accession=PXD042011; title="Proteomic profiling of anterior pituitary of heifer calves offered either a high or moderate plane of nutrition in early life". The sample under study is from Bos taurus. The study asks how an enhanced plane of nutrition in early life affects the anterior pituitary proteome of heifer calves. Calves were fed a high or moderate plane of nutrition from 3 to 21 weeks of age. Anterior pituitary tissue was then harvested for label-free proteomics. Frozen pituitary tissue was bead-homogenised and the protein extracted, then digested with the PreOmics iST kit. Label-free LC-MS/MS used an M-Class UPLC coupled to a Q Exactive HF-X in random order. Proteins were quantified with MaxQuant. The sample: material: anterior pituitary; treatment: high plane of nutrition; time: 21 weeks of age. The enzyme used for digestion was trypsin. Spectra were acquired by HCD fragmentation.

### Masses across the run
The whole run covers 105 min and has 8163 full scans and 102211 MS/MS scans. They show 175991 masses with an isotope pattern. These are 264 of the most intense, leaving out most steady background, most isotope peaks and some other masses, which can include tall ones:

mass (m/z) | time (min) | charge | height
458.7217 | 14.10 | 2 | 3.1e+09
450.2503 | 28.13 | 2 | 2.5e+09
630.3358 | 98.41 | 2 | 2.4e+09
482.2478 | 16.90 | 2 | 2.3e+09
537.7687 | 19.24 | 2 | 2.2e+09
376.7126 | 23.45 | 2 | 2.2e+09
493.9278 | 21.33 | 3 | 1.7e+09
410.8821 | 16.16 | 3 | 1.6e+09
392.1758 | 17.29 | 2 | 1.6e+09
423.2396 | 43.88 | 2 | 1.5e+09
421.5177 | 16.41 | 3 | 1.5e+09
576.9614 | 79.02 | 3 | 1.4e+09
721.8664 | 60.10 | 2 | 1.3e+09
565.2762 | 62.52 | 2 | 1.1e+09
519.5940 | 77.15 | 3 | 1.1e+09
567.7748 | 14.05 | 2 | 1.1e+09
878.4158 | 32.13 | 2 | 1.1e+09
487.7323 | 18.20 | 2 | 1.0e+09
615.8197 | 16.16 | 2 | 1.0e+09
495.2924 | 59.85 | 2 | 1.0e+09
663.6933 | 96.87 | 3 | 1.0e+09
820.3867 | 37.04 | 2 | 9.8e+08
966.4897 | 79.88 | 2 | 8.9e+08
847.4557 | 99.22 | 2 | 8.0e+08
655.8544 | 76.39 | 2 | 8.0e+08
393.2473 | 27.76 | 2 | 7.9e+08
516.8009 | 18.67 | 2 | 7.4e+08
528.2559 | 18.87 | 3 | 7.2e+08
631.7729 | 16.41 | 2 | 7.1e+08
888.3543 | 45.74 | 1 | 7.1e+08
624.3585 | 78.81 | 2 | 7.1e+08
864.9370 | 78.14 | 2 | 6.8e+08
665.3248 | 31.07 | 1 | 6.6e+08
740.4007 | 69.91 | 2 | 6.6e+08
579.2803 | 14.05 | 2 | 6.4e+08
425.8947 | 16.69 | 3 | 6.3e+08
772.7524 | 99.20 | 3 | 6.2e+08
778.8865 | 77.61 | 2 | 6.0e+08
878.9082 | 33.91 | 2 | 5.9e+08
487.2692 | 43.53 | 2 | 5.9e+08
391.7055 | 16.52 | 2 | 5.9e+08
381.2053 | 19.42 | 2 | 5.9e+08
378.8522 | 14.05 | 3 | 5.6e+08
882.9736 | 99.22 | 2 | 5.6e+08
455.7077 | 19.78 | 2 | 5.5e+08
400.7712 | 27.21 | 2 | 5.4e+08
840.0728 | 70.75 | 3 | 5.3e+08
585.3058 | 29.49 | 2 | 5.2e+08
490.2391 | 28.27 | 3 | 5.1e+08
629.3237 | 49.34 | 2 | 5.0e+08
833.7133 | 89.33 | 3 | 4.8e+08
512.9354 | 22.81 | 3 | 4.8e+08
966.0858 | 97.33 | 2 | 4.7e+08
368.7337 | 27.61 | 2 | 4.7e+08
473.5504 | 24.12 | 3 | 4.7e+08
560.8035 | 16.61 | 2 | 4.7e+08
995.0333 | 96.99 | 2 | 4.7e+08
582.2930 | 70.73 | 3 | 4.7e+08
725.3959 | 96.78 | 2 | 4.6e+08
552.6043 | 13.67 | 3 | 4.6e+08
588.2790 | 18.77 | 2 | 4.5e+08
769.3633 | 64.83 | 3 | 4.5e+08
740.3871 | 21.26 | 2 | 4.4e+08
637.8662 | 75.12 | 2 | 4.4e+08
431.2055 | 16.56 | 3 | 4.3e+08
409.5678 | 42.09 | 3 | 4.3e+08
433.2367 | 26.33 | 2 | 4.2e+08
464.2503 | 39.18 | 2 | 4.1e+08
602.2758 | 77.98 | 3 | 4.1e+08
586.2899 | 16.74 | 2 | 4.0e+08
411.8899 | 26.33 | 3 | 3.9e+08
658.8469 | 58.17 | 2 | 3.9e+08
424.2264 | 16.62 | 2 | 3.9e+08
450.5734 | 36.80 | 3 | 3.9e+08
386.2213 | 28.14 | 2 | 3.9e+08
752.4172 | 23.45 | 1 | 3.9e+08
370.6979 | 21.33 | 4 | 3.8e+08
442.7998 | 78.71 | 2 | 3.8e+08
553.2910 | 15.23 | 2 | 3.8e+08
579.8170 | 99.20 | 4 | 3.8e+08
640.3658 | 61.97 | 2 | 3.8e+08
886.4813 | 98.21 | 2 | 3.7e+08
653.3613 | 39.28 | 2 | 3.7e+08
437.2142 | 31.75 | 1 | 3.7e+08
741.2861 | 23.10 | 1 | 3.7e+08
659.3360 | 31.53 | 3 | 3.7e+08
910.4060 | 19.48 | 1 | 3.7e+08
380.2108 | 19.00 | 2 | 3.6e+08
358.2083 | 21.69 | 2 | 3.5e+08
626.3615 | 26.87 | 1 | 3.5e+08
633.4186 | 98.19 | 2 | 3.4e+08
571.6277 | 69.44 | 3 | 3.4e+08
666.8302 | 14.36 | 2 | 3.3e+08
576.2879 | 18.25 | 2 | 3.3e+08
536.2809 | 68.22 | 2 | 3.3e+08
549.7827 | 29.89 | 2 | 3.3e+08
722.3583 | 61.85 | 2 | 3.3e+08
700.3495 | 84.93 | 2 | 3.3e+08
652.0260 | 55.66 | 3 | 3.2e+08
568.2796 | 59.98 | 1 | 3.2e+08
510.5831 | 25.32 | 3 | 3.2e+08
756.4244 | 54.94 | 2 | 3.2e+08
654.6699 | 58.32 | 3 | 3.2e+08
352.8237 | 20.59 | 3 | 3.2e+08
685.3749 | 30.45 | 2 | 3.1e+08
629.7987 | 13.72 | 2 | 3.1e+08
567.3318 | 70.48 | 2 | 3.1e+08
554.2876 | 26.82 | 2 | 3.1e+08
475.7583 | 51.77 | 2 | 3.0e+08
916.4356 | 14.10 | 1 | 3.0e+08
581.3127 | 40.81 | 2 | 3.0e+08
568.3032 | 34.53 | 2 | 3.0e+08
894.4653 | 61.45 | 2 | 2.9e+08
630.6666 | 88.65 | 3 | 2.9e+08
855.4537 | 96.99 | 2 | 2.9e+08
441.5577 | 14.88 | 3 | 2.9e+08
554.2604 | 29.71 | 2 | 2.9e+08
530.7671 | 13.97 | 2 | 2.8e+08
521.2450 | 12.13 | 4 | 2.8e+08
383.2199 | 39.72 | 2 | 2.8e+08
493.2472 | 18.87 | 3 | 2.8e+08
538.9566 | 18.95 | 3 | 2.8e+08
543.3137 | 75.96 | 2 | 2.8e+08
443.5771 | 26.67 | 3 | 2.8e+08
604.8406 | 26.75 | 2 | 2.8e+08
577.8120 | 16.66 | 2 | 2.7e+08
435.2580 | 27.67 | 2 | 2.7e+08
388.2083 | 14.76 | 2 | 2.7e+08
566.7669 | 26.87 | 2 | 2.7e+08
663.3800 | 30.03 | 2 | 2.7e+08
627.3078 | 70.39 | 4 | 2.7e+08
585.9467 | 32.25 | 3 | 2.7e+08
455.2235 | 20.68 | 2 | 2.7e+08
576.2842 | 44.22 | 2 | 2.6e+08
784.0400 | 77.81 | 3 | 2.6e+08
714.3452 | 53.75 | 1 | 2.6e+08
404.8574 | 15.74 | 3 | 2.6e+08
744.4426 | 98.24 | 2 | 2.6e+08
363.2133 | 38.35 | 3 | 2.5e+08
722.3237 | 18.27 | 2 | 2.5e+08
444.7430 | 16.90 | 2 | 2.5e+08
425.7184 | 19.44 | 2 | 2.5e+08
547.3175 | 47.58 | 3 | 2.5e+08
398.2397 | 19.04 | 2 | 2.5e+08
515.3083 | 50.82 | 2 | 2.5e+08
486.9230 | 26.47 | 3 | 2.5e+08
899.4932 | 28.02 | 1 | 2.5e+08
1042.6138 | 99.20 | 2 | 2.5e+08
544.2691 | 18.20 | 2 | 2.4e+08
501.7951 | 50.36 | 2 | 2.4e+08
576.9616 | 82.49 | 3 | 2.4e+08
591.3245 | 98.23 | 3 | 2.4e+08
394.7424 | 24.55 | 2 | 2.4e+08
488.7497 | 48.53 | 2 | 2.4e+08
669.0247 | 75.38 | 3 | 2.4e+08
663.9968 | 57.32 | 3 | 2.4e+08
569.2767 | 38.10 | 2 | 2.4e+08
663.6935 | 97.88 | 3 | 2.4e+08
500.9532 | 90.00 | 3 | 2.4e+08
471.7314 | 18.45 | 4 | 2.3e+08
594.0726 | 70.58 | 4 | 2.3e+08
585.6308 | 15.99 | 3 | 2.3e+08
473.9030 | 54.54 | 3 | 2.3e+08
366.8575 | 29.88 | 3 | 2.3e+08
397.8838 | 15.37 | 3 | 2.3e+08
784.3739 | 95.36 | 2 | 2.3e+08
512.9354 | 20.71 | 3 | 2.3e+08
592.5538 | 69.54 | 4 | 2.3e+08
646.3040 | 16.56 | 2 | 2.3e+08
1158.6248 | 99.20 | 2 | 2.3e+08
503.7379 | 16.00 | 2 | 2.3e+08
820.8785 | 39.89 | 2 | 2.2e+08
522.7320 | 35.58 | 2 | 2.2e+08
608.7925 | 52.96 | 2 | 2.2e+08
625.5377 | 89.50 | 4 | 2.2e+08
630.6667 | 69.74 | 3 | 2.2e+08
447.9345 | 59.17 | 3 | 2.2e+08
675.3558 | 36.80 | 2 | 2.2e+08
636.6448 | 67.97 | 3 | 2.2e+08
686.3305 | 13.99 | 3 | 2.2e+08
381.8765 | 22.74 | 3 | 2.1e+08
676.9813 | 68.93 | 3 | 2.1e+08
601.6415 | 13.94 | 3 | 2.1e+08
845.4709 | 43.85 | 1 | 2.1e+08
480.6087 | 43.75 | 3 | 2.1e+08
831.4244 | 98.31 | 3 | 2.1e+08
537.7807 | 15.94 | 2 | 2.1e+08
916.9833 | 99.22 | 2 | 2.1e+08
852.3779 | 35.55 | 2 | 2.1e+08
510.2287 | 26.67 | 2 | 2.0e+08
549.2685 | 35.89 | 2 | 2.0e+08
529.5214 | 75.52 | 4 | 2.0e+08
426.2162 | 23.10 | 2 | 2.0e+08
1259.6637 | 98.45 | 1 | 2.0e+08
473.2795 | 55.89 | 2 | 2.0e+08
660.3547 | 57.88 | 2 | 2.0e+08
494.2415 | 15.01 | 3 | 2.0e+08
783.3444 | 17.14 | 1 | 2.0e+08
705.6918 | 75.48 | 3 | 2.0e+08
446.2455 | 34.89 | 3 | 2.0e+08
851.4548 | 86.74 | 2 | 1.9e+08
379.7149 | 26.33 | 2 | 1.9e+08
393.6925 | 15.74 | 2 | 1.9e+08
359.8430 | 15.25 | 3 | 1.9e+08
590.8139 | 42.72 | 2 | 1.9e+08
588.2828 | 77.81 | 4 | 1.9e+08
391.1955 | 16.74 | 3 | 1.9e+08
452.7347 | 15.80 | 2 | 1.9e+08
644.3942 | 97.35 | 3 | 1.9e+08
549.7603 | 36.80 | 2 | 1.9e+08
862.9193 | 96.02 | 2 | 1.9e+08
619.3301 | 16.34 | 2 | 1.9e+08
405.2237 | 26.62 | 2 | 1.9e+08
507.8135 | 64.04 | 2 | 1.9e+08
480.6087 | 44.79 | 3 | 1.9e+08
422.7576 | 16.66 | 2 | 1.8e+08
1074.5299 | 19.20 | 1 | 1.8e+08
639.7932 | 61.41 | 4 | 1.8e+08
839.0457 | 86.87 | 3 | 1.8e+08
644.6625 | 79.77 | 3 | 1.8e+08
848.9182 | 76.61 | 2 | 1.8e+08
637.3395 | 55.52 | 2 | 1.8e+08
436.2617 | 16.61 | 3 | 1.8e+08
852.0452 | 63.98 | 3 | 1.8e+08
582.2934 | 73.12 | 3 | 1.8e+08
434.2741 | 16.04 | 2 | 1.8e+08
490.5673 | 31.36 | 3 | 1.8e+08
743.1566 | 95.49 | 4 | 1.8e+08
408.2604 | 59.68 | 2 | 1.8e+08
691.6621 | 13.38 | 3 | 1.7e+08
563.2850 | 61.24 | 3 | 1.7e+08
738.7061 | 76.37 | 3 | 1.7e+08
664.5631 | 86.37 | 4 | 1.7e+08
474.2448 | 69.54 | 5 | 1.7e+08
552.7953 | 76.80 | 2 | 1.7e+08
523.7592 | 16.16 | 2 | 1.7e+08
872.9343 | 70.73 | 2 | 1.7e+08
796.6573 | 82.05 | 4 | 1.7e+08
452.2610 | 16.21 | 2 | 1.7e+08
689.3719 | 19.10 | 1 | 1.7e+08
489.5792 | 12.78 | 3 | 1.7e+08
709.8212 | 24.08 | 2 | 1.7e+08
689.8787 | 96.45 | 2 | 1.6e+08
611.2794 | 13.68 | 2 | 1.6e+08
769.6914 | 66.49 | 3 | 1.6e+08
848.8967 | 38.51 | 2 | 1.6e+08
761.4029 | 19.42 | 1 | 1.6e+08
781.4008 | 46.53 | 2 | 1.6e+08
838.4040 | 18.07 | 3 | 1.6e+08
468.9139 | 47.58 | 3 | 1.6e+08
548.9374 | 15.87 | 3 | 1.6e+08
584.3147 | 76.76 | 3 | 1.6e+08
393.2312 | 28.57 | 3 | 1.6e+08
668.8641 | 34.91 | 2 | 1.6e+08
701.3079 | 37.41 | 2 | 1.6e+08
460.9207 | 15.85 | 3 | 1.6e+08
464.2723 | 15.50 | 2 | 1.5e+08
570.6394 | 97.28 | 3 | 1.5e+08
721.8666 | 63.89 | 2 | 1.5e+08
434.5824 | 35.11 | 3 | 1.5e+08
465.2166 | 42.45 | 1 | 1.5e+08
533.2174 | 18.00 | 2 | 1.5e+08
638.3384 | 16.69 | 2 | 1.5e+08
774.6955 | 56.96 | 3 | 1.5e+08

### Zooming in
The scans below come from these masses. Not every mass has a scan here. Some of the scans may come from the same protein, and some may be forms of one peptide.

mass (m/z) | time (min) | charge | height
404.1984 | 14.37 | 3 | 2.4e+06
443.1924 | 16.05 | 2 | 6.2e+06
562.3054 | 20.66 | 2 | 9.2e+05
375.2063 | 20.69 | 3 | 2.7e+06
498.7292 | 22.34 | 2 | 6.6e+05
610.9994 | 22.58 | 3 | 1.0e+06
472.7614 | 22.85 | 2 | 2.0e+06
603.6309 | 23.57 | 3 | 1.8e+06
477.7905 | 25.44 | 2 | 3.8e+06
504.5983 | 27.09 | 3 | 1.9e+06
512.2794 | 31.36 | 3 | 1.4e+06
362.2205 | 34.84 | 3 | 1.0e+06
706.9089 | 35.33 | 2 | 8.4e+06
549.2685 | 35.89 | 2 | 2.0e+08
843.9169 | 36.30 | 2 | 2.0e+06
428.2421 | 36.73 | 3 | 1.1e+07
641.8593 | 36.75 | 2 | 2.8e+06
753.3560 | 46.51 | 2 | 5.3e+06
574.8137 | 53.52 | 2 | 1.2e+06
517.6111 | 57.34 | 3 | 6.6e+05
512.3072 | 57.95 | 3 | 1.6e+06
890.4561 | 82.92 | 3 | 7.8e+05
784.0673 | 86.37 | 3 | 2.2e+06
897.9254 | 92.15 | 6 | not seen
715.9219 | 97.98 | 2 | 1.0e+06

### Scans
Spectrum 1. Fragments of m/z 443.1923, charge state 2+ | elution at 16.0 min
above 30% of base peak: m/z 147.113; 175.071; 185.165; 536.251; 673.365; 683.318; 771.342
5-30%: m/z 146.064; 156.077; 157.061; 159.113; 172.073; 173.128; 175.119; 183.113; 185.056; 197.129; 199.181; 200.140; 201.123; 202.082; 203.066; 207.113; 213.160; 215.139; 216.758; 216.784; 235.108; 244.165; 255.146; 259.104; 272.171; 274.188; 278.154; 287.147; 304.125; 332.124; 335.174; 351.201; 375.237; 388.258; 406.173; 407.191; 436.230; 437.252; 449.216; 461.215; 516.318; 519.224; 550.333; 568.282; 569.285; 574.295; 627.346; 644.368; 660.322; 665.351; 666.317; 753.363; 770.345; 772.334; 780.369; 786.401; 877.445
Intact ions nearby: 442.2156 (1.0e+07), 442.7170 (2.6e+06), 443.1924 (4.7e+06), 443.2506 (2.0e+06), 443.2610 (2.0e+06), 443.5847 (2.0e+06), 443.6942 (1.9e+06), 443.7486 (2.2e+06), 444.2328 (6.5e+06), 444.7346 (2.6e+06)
Ranked matches:
- DSFSNGMK 0.99
From: Hemoglobin subunit beta (HBB, P02070) (or a close relative)
Peak annotations: y1 = 147.11 | a2 = 175.07 | b2-H2O = 185.06 | b2 = 203.07 | int SNG = 259.10 | y2 = 278.15 | b3-H2O = 332.12 | y3 = 335.17 | int FSNG = 406.17 | y4 = 449.22 | y5-NH3 = 519.22 | y5 = 536.25 | y6 = 683.32 | y7 = 770.35

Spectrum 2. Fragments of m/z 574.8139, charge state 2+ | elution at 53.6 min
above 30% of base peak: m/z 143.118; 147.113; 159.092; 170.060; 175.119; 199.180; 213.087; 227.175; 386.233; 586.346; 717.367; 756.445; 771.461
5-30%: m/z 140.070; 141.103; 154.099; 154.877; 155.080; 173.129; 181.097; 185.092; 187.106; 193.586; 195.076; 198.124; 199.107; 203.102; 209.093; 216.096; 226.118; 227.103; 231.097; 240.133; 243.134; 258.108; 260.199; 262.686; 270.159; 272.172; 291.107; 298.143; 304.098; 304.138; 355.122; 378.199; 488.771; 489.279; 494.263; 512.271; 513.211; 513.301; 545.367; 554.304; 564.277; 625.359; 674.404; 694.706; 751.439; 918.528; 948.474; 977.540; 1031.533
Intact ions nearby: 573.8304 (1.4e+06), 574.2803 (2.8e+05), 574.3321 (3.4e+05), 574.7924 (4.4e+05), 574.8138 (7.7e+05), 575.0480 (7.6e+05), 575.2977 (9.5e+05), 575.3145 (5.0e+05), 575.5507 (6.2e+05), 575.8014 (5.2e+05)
Ranked matches:
- ETFPEATIIK 0.99
From: NADH dehydrogenase [ubiquinone] 1 alpha subcomplex subunit 9, mitochondrial (NDUFA9, P34943)
Peak annotations: y1 = 147.11 | a2 = 203.10 | b2-H2O = 213.09 | b2 = 231.10 | y2 = 260.20 | y7^2 = 386.23 | int PEATI = 512.27 | y5 = 545.37 | int PEATII = 625.36 | y6 = 674.40 | y7 = 771.46 | y8 = 918.53

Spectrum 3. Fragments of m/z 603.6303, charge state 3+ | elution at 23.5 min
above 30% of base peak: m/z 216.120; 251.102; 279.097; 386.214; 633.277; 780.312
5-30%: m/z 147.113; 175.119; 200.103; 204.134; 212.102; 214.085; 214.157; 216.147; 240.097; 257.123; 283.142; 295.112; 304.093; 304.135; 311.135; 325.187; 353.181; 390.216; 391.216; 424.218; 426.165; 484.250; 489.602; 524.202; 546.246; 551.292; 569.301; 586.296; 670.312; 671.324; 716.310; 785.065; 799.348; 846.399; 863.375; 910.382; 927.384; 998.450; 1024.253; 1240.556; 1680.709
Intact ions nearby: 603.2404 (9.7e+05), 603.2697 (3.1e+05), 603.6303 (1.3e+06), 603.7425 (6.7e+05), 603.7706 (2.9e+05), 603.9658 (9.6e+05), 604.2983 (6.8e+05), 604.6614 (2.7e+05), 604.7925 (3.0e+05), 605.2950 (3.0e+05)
Ranked matches:
- QQLAQLEAQEGEAHEK 0.90
From: Periplakin (PPL, F1N2K8)
Peak annotations: y1 = 147.11 | b2-NH3 = 240.10 | b2 = 257.12 | b3-NH3 = 353.18 | b4-NH3 = 424.22 | y4 = 484.25 | b5-H2O = 551.29 | b5 = 569.30 | y6 = 670.31 | y7 = 799.35 | y8-NH3 = 910.38 | y9 = 998.45 | y11 = 1240.56
Probable co-eluting peptide: DYFM[Oxidation]SC[Carbamidomethyl]PNR, 2+, precursor 603.24. Ions: y1 = 175.12 | b2 = 279.10 | y3 = 386.21 | b3 = 426.17 | y4 = 546.25 | y5 = 633.28 | y6 = 780.31

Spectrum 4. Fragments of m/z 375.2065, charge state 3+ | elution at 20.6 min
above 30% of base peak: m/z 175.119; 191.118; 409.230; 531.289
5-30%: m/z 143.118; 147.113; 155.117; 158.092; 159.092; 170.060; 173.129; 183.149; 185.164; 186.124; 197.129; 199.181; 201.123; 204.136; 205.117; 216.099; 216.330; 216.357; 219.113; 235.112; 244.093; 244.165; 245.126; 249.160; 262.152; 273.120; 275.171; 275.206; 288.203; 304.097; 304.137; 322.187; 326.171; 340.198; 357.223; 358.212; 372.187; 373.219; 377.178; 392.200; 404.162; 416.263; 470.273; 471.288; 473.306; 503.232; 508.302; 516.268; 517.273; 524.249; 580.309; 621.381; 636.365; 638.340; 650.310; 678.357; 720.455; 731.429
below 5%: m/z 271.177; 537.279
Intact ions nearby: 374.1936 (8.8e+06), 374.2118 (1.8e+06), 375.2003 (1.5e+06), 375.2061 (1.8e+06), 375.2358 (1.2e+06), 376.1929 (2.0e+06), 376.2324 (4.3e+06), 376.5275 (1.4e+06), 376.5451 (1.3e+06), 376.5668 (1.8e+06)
Ranked matches:
- MGSQVIVPHR 0.99
From: NADH dehydrogenase [ubiquinone] 1 alpha subcomplex subunit 9, mitochondrial (NDUFA9, P34943)
Peak annotations: y1-NH3 = 158.09 | y1 = 175.12 | y3^2 = 205.12 | int GSQ = 273.12 | int GSQV = 372.19 | y3-NH3 = 392.20 | b4 = 404.16 | y3 = 409.23 | b5 = 503.23 | y4 = 508.30 | y5 = 621.38 | y6 = 720.46

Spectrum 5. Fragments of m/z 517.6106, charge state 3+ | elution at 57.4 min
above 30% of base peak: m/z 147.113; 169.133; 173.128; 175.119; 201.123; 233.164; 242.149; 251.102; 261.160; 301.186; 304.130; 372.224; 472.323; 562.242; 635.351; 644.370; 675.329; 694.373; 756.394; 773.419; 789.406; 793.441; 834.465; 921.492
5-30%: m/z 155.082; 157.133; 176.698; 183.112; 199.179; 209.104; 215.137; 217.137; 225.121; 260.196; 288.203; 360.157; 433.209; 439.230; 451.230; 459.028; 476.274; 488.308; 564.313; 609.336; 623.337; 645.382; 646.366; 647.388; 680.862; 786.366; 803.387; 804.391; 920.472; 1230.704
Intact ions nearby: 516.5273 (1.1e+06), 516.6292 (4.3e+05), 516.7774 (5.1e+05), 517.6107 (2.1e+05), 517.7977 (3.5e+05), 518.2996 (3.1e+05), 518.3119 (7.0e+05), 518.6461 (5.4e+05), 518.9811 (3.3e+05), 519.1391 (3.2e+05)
Ranked matches:
- EHALLALQLEEER 0.99
From: Periplakin (PPL, F1N2K8)
Peak annotations: y1 = 175.12 | b4 = 451.23 | y4 = 562.24 | b5 = 564.31 | b6 = 635.35 | y5 = 675.33 | y6-NH3 = 786.37 | y6 = 803.39

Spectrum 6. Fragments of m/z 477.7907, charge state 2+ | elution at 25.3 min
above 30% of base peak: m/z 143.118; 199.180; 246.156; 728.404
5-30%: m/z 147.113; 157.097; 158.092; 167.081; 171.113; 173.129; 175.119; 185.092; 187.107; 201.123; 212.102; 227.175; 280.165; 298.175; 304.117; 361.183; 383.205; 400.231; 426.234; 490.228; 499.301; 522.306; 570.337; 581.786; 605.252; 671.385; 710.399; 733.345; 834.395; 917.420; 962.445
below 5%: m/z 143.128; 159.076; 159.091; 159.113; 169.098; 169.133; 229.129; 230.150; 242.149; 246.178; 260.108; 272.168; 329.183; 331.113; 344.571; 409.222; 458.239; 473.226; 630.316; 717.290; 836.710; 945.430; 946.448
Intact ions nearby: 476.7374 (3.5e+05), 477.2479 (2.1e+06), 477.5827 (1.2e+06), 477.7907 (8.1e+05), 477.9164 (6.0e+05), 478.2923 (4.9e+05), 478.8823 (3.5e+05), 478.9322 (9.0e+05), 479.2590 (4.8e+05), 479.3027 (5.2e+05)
Ranked matches:
- LIGTAVPQR 0.99
From: Microtubule-associated protein RP/EB family member 3 (MAPRE3, A0AAF6DLX7)
Peak annotations: y1-NH3 = 158.09 | y1 = 175.12 | a2 = 199.18 | b2 = 227.18 | int GTAV = 329.18 | y3-NH3 = 383.21 | y3 = 400.23 | y4 = 499.30 | y5 = 570.34 | y6 = 671.39 | y7-H2O = 710.40 | y7 = 728.40

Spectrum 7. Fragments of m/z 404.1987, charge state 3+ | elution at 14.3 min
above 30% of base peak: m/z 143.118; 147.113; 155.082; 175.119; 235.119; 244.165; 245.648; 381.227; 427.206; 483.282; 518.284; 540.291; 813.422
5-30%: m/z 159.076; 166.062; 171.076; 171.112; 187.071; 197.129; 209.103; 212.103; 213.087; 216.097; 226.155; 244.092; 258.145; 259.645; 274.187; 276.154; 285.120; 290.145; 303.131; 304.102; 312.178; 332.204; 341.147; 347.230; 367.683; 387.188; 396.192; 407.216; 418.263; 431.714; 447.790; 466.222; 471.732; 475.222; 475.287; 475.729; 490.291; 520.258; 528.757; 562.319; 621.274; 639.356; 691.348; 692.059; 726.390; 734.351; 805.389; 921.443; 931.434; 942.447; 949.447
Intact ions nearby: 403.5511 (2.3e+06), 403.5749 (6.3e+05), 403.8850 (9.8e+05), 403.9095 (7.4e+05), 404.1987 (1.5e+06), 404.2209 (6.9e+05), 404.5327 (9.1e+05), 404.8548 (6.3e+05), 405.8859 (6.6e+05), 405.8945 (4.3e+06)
Ranked matches:
- GPGGESSVIHDR 0.99
From: Periplakin (PPL, F1N2K8)
Peak annotations: b2 = 155.08 | y1 = 175.12 | b3 = 212.10 | int GGE = 244.09 | y2 = 290.15 | int PGGE = 341.15 | y7^2 = 407.22 | y3 = 427.21 | y8^2 = 471.73 | y10^2 = 528.76 | y4 = 540.29 | y5 = 639.36 | y6 = 726.39 | y7 = 813.42 | b10 = 921.44

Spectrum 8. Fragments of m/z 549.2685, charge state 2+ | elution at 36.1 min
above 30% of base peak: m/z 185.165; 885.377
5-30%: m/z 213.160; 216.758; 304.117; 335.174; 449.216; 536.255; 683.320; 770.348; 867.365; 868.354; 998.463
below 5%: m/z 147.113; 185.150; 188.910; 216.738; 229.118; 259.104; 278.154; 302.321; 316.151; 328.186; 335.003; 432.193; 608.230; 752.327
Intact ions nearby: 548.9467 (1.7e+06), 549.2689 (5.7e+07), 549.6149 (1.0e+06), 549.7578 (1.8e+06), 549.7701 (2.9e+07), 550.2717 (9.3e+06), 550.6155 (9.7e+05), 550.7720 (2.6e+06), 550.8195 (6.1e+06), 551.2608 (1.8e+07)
Against scan 1, the neutral mass is about 212.15 Da heavier. The peaks in common include that scan's y1, y2, y3, y4, y5, y6 and y7.
Ranked matches:
- VLDSFSNGMK 0.99
From: Hemoglobin subunit beta (HBB, P02070) (or a close relative)
Peak annotations: y1 = 147.11 | a2 = 185.17 | b2 = 213.16 | int LD = 229.12 | int SNG = 259.10 | y2 = 278.15 | int LDS = 316.15 | b3 = 328.19 | y3 = 335.17 | y4-NH3 = 432.19 | y4 = 449.22 | y5 = 536.26 | y6 = 683.32 | y7-H2O = 752.33 | y7 = 770.35 | y8-H2O = 867.37 | y8-NH3 = 868.35 | y8 = 885.38 | y9 = 998.46

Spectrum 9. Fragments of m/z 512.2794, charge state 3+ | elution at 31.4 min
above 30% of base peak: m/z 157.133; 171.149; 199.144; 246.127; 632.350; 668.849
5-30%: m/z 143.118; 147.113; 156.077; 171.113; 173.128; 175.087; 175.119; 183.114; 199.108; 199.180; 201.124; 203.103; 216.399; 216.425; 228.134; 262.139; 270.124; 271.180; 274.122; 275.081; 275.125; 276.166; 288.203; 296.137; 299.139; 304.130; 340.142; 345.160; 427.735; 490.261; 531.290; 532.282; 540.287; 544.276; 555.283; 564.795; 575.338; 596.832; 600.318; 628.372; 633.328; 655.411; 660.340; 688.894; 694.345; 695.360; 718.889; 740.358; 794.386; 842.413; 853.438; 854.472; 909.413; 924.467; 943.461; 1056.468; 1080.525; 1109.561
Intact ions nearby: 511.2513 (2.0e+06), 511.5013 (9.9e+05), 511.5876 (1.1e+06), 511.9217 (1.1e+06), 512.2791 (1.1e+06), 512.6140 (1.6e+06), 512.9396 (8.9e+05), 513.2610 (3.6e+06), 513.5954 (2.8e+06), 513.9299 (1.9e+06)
Ranked matches:
- VVAGVANALAH[Carbamidomethyl]RYH 0.55
- VVAGVANALAHRYH[Carbamidomethyl] 0.15
The peaks do not settle the modification site.
From: Hemoglobin subunit beta (HBB, P02070) (or a close relative), if the peptide is right
Peak annotations for the leading candidate: y1 = 156.08 | a2 = 171.15 | b2 = 199.14 | int VAG = 228.13 | y9^2 = 555.28 | y11^2 = 633.33 | y12-NH3^2 = 660.34 | y12^2 = 668.85 | y5 = 740.36 | y6 = 853.44 | y9 = 1109.56

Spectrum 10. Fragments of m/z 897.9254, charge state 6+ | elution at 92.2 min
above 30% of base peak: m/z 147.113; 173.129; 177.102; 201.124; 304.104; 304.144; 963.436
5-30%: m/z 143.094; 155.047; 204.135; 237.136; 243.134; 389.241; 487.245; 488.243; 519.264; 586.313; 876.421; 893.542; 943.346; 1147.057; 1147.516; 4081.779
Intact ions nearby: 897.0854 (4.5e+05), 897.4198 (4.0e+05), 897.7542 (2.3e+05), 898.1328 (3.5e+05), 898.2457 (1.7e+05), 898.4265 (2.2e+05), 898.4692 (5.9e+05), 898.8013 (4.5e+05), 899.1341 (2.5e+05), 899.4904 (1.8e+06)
Ranked matches: none found

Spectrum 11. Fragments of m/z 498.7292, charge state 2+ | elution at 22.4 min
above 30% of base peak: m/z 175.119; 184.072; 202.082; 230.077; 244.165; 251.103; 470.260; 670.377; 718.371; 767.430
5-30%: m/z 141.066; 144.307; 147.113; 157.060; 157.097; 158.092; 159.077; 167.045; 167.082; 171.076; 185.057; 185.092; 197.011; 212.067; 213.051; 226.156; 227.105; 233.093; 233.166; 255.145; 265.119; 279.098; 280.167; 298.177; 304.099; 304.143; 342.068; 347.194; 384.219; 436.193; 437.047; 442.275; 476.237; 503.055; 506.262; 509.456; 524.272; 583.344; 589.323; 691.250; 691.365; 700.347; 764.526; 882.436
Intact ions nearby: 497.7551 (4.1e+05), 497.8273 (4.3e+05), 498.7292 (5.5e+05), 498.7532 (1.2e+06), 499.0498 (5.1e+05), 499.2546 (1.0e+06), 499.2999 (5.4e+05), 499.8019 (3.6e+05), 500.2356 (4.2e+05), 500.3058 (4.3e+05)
Ranked matches:
- DYELEAEK 0.99
From: Periplakin (PPL, F1N2K8)
Peak annotations: y1 = 147.11 | a2 = 251.10 | b2 = 279.10 | y3 = 347.19 | y4 = 476.24 | y5 = 589.32 | y6-H2O = 700.35 | y6 = 718.37
Probable co-eluting peptide: NDPSLPEPK, 2+, precursor 498.75. Ions: b2 = 230.08 | y2 = 244.17 | y4 = 470.26 | y5 = 583.34 | y6 = 670.38 | y7 = 767.43

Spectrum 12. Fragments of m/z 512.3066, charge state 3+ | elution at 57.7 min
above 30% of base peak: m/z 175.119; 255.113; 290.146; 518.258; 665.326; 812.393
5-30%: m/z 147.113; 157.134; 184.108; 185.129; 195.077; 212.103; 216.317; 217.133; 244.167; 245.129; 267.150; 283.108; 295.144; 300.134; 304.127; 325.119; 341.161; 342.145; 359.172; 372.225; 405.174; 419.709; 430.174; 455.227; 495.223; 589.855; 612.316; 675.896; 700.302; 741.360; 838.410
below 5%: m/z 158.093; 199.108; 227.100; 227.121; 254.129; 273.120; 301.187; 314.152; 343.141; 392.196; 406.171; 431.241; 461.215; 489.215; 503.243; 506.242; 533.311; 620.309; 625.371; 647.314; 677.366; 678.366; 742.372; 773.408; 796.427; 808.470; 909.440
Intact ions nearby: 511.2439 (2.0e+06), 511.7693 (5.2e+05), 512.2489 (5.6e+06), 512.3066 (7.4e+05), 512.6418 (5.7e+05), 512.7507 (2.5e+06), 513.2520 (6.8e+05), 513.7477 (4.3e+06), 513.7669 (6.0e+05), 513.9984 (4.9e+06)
Ranked matches:
- AITAILRPPLEQGR 0.90
From: Periplakin (PPL, F1N2K8)
Peak annotations: a2 = 157.13 | y1-NH3 = 158.09 | y1 = 175.12 | b2 = 185.13 | y9^2 = 533.31 | y10^2 = 589.86 | y11^2 = 625.37 | y12^2 = 675.90 | y7 = 796.43
Probable co-eluting peptide: NPFFLDDR, 2+, precursor 512.25. Ions: b2 = 212.10 | y2 = 290.15 | b3 = 359.17 | y3 = 405.17 | b4 = 506.24 | y4 = 518.26 | y5 = 665.33 | y6 = 812.39

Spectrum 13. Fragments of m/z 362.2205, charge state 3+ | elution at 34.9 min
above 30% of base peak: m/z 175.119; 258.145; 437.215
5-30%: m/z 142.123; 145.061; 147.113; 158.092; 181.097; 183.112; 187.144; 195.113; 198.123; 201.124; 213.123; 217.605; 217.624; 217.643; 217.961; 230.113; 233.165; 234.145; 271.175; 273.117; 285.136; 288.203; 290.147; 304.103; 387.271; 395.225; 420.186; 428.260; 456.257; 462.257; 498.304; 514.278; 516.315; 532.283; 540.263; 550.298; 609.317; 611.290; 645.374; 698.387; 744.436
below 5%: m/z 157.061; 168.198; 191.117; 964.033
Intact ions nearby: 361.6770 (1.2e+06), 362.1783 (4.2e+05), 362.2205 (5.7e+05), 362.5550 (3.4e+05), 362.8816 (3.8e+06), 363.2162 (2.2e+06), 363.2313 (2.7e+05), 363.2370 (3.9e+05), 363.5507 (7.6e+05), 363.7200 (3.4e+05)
Ranked matches:
- LRGELEVLR 0.99
From: Periplakin (PPL, F1N2K8)
Peak annotations: y1-NH3 = 158.09 | y1 = 175.12 | y2-NH3 = 271.18 | y2 = 288.20 | y3 = 387.27 | a4 = 428.26 | b4 = 456.26 | y4-H2O = 498.30 | y4 = 516.32 | b6 = 698.39

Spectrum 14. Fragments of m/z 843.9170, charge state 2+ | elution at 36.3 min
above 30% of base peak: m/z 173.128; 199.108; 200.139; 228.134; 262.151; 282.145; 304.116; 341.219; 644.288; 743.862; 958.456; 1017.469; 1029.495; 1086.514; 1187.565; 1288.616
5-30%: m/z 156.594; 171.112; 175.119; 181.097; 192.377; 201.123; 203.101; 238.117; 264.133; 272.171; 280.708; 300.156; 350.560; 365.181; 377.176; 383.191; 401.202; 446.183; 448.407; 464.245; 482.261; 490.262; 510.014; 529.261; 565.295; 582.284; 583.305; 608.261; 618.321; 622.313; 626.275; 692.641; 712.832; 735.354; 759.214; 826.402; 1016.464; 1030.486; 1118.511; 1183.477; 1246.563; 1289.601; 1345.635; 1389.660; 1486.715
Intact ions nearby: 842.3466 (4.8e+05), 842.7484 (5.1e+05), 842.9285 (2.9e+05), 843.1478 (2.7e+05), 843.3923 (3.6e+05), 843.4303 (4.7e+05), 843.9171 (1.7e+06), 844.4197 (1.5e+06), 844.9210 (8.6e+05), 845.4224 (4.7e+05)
Ranked matches:
- SLPTTTGADPGAQLDSR 0.99
From: Periplakin (PPL, F1N2K8)
Peak annotations: int PT-CO = 171.11 | a2 = 173.13 | y1 = 175.12 | int PT-H2O = 181.10 | int PT = 199.11 | b2 = 201.12 | int TT = 203.10 | y2 = 262.15 | int PTT-H2O = 282.15 | int PTT = 300.16 | y3 = 377.18 | int PTTT = 401.20 | b5-H2O = 482.26 | y4 = 490.26 | int PTTTGA = 529.26 | int PGAQLD = 582.28 | b6-H2O = 583.31 | y5 = 618.32 | y15^2 = 743.86 | b9-H2O = 826.40 | y9 = 958.46 | y10 = 1029.50 | y11 = 1086.51 | y12 = 1187.57 | y13 = 1288.62 | y14 = 1389.66 | y15 = 1486.72

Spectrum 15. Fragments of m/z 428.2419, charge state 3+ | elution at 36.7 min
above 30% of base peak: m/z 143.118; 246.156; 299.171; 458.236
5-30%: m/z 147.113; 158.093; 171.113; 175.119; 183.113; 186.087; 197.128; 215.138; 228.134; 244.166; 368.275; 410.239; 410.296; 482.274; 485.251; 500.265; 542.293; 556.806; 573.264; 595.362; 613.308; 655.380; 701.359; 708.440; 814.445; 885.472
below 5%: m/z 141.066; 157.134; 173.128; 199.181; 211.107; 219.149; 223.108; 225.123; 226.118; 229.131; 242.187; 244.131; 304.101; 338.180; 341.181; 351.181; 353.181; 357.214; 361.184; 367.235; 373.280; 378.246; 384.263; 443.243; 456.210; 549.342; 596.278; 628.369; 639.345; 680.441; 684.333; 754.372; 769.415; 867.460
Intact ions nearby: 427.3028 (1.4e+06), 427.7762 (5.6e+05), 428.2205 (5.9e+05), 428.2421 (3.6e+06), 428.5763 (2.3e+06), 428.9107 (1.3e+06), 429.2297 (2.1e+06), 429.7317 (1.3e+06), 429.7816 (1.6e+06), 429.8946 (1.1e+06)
Ranked matches:
- GIINAIKDPDAR 0.99
From: NADH dehydrogenase [ubiquinone] 1 alpha subcomplex subunit 9, mitochondrial (NDUFA9, P34943)
Peak annotations: a2 = 143.12 | y1-NH3 = 158.09 | b2 = 171.11 | y1 = 175.12 | int NA = 186.09 | int IN = 228.13 | y2-NH3 = 229.13 | int IK = 242.19 | int KD = 244.13 | y2 = 246.16 | int INA = 299.17 | int KDP = 341.18 | y6^2 = 351.18 | int IKD = 357.21 | y3 = 361.18 | y8^2 = 443.24 | int KDPD = 456.21 | y4 = 458.24 | y9^2 = 500.27 | y10^2 = 556.81 | y5 = 573.26 | y6-NH3 = 684.33 | y6 = 701.36 | y7 = 814.45 | y8 = 885.47

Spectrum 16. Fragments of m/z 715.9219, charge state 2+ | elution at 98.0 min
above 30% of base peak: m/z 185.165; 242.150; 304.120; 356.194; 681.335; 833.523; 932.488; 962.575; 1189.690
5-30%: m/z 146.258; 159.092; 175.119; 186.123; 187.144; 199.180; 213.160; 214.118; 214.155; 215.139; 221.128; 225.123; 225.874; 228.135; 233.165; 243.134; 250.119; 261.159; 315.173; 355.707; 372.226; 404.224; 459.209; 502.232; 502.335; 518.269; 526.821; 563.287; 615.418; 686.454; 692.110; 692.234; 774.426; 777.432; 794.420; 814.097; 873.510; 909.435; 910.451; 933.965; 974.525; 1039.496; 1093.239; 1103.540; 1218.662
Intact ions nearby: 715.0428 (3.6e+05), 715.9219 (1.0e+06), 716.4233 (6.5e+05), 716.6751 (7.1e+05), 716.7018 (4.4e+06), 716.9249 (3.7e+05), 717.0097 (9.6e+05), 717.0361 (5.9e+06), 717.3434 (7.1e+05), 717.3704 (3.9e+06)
Ranked matches:
- LQNLEFALTLLR 0.99
From: Periplakin (PPL, F1N2K8)
Peak annotations: y1 = 175.12 | a2 = 214.16 | b2-NH3 = 225.12 | b2 = 242.15 | b3 = 356.19 | y4 = 502.34 | y5 = 615.42 | y6 = 686.45 | y7 = 833.52 | y8 = 962.58 | y10 = 1189.69
Probable co-eluting peptide: NVVHQLTVTLEDLYNGATR, 3+, precursor 715.04. Ions: b2 = 214.12 | y4 = 404.22 | y5 = 518.27 | y6 = 681.34 | y7 = 794.42

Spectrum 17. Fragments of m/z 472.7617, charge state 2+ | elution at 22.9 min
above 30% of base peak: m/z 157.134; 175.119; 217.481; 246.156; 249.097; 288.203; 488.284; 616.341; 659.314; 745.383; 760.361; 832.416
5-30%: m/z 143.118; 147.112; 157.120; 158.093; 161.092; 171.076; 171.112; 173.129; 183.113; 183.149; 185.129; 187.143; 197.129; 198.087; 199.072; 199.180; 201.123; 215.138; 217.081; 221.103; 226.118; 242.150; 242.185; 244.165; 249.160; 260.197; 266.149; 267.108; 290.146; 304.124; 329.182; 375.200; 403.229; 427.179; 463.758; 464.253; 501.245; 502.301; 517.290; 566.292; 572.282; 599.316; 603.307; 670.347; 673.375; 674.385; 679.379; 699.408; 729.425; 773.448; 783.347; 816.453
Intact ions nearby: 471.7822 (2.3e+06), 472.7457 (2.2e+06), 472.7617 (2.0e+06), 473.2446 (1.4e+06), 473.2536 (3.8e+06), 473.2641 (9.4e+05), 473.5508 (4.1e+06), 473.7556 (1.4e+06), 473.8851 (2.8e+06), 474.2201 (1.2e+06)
Ranked matches:
- QSLQLEAR 0.99
From: Periplakin (PPL, F1N2K8)
Peak annotations: y1-NH3 = 158.09 | y1 = 175.12 | b2-H2O = 198.09 | b2-NH3 = 199.07 | y2 = 246.16 | b3 = 329.18 | y3 = 375.20 | parent-H2O^2 = 463.76 | parent-NH3^2 = 464.25 | y4 = 488.28 | y5-NH3 = 599.32 | y5 = 616.34 | y6 = 729.43 | y7 = 816.45

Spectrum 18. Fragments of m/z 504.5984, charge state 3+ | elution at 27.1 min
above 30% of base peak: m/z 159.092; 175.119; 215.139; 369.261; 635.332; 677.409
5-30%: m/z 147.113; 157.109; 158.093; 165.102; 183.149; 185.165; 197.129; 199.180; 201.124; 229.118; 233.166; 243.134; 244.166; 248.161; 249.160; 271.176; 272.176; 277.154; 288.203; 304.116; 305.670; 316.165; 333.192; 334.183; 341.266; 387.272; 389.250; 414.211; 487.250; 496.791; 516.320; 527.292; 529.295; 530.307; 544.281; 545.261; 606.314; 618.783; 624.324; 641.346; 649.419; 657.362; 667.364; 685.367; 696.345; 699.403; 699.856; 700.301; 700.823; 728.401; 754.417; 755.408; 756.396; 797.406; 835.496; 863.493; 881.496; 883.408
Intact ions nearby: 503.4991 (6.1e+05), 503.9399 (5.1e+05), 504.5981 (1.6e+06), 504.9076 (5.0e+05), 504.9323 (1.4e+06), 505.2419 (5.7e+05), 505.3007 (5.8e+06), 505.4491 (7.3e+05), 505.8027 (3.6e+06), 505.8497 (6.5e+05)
Ranked matches:
- IEPDRAQADEVLR 0.99
From: Periplakin (PPL, F1N2K8)
Peak annotations: y1-H2O = 157.11 | y1-NH3 = 158.09 | y1 = 175.12 | a2 = 215.14 | b2 = 243.13 | y2-NH3 = 271.18 | y2 = 288.20 | y3 = 387.27 | y4 = 516.32 | y9^2 = 529.30 | y11^2 = 635.33 | y12^2 = 699.86 | parent^2 = 756.40
Probable co-eluting peptide: RVLPPNWK, 2+, precursor 505.30. Ions: y1 = 147.11 | y2 = 333.19 | b3 = 369.26 | y5 = 641.35 | b6 = 677.41 | b7 = 863.49

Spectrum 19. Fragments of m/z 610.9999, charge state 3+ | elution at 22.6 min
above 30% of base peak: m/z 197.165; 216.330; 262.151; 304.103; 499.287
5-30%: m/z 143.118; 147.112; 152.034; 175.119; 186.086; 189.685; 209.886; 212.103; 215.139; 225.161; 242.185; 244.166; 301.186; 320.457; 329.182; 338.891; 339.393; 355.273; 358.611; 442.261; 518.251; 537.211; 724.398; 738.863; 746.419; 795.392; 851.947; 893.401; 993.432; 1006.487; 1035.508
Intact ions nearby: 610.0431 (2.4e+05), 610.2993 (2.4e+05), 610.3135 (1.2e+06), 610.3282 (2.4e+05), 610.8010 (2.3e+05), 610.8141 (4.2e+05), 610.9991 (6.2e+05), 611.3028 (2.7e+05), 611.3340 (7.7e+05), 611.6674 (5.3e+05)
Ranked matches:
- KLIGTAVPQRTS[Phospho]PTGPK 0.75
- KLIGTAVPQRT[Phospho]SPTGPK 0.10
The peaks do not settle the modification site.
From: Microtubule-associated protein RP/EB family member 3 (MAPRE3, A0AAF6DLX7)
Peak annotations for the leading candidate: y1 = 147.11 | b2-NH3 = 225.16 | b2 = 242.19 | y2 = 244.17 | y3 = 301.19 | int GTAV = 329.18 | b3 = 355.27 | y5 = 499.29 | y14^2 = 738.86 | y15-H3PO4^2 = 746.42 | y15^2 = 795.39 | y16^2 = 851.95

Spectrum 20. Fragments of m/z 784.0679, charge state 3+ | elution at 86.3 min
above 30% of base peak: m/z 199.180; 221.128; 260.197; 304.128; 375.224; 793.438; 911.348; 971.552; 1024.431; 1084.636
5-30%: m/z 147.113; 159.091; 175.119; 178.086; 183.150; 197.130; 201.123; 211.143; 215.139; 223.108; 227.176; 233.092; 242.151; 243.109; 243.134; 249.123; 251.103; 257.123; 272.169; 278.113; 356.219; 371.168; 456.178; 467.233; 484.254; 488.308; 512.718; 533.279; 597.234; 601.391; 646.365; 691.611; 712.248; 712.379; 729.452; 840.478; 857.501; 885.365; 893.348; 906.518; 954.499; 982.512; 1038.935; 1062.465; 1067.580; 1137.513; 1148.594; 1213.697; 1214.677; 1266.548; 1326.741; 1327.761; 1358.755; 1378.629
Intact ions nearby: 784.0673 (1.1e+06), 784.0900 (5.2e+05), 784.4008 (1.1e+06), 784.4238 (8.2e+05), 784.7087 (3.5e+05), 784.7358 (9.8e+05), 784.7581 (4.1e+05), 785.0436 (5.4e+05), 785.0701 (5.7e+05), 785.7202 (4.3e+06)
Ranked matches:
- N[Deamidated]GGHETDAQILELNQQLLDLK 0.90
From: Microtubule-associated protein RP/EB family member 3 (MAPRE3, A0AAF6DLX7)
Peak annotations: y1 = 147.11 | int IL-CO = 199.18 | int LE-CO = 215.14 | int IL = 227.18 | int QI = 242.15 | int NQ = 243.11 | int LE = 243.13 | int QQ = 257.12 | y2 = 260.20 | y6-H2O^2 = 356.22 | int NQQ = 371.17 | y3 = 375.22 | b9^2 = 456.18 | int LNQQ = 484.25 | y4 = 488.31 | b10^2 = 512.72 | b6 = 597.23 | y5 = 601.39 | b7 = 712.25 | y6 = 729.45 | y7-NH3 = 840.48 | y7 = 857.50 | b9-H2O = 893.35 | b9 = 911.35 | y8 = 971.55 | b10 = 1024.43 | y9 = 1084.64 | b11 = 1137.51 | b12 = 1266.55

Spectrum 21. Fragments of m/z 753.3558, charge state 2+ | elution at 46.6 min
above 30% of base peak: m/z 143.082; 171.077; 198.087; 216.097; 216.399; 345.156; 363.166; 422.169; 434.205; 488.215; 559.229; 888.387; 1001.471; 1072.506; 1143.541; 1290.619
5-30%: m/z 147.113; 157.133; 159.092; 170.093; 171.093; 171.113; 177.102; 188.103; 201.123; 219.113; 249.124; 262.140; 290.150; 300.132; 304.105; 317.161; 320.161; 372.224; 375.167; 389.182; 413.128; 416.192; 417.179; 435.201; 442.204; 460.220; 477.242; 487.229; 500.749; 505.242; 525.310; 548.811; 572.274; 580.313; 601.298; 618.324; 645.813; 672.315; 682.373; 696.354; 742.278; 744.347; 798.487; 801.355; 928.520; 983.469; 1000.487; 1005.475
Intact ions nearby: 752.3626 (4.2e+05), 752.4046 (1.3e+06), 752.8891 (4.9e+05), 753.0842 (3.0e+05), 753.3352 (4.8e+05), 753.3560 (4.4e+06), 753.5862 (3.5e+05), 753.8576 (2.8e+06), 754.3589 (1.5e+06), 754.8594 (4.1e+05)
Ranked matches:
- [Carbamidomethyl]-GTFAALSELHC[Carbamidomethyl]DK 0.30
From: Hemoglobin subunit beta (HBB, P02070) (or a close relative), if the peptide is right
Peak annotations: int AA = 143.08 | y1 = 147.11 | a2 = 188.10 | b2-H2O = 198.09 | int LS = 201.12 | b2 = 216.10 | int FA = 219.11 | int TF = 249.12 | y2 = 262.14 | int FAA = 290.15 | int TFA = 320.16 | b3-H2O = 345.16 | b3 = 363.17 | b4-H2O = 416.19 | y3 = 422.17 | b4 = 434.21 | a5 = 477.24 | b5-H2O = 487.23 | b5 = 505.24 | y4 = 559.23 | y10^2 = 572.27 | b6 = 618.32 | y11^2 = 645.81 | y5 = 672.32 | parent-H2O^2 = 744.35 | y6 = 801.36 | y7 = 888.39 | y8-H2O = 983.47 | y8 = 1001.47 | y9 = 1072.51 | y10 = 1143.54 | y11 = 1290.62

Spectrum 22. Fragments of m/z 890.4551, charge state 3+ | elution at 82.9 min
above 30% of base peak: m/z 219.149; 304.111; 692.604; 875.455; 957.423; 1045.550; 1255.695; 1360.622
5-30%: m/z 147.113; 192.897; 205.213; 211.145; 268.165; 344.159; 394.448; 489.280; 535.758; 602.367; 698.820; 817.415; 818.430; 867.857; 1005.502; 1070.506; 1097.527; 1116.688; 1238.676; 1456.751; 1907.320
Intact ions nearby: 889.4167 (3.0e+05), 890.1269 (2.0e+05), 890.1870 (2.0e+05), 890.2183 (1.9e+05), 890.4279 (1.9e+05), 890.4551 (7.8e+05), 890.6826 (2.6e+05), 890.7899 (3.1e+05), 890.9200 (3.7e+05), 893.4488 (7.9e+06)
Ranked matches:
- SPGGSSGGEGALIAAGGSPLGLGTDIGGSIR picked at isotope +1 0.90
From: Fatty-acid amide hydrolase 1 (FAAH, A0A3Q1NLX2)
Peak annotations: int PL = 211.15 | int PLG = 268.17 | y5 = 489.28 | y6 = 602.37 | y8 = 818.43 | y9 = 875.46 | b12 = 957.42 | y11 = 1045.55 | b13 = 1070.51 | y13-NH3 = 1238.68 | y13 = 1255.70 | y16 = 1456.75

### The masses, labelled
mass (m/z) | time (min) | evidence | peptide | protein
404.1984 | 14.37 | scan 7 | GPGGESSVIHDR | PPL
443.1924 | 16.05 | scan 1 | DSFSNGMK | HBB (or a close relative)
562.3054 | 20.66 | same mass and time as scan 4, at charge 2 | MGSQVIVPHR | NDUFA9
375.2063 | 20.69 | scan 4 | MGSQVIVPHR | NDUFA9
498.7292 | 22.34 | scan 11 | DYELEAEK | PPL
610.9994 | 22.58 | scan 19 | KLIGTAVPQRTS[Phospho]PTGPK (site uncertain) | MAPRE3
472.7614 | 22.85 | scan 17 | QSLQLEAR | PPL
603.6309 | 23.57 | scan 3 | QQLAQLEAQEGEAHEK | PPL
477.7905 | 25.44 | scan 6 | LIGTAVPQR | MAPRE3
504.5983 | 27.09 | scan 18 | IEPDRAQADEVLR | PPL
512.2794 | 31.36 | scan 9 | VVAGVANALAH[Carbamidomethyl]RYH (uncertain) | HBB (or a close relative), if the peptide is right
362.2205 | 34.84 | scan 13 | LRGELEVLR | PPL
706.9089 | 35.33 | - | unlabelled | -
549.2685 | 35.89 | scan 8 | VLDSFSNGMK | HBB (or a close relative)
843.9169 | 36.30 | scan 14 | SLPTTTGADPGAQLDSR | PPL
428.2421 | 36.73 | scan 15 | GIINAIKDPDAR | NDUFA9
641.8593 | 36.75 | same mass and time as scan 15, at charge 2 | GIINAIKDPDAR | NDUFA9
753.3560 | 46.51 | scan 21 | [Carbamidomethyl]-GTFAALSELHC[Carbamidomethyl]DK (only a guess) | HBB (or a close relative), if the peptide is right
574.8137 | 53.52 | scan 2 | ETFPEATIIK | NDUFA9
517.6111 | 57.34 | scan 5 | EHALLALQLEEER | PPL
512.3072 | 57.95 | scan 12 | AITAILRPPLEQGR | PPL
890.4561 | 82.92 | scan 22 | SPGGSSGGEGALIAAGGSPLGLGTDIGGSIR picked at isotope +1 | FAAH
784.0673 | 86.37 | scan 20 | N[Deamidated]GGHETDAQILELNQQLLDLK | MAPRE3
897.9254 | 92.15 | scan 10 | unlabelled | -
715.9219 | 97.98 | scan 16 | LQNLEFALTLLR | PPL

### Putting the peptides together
- Scans 1 and 8: 2 peptides of Hemoglobin subunit beta (HBB, P02070). These scans cover residues 66-75 of its 145 residues. Scans 9 and 21 may belong here too.
- Scans 2, 4 and 15: 3 peptides of NADH dehydrogenase [ubiquinone] 1 alpha subcomplex subunit 9, mitochondrial (NDUFA9, P34943). These scans cover residues 76-85, 193-202 and 248-259 of its 380 residues.
- Scans 3, 5, 7, 11, 12, 13, 14, 16, 17 and 18: 10 peptides of Periplakin (PPL, F1N2K8). These scans cover residues 636-649, 912-919, 969-980, 1112-1133, 1537-1552, 1570-1582, 1685-1692, 1710-1726 and 1817-1828 of its 1871 residues.
- Scans 6, 19 and 20: 3 peptides of Microtubule-associated protein RP/EB family member 3 (MAPRE3, A0AAF6DLX7). These scans cover residues 167-183 and 209-229 of its 297 residues.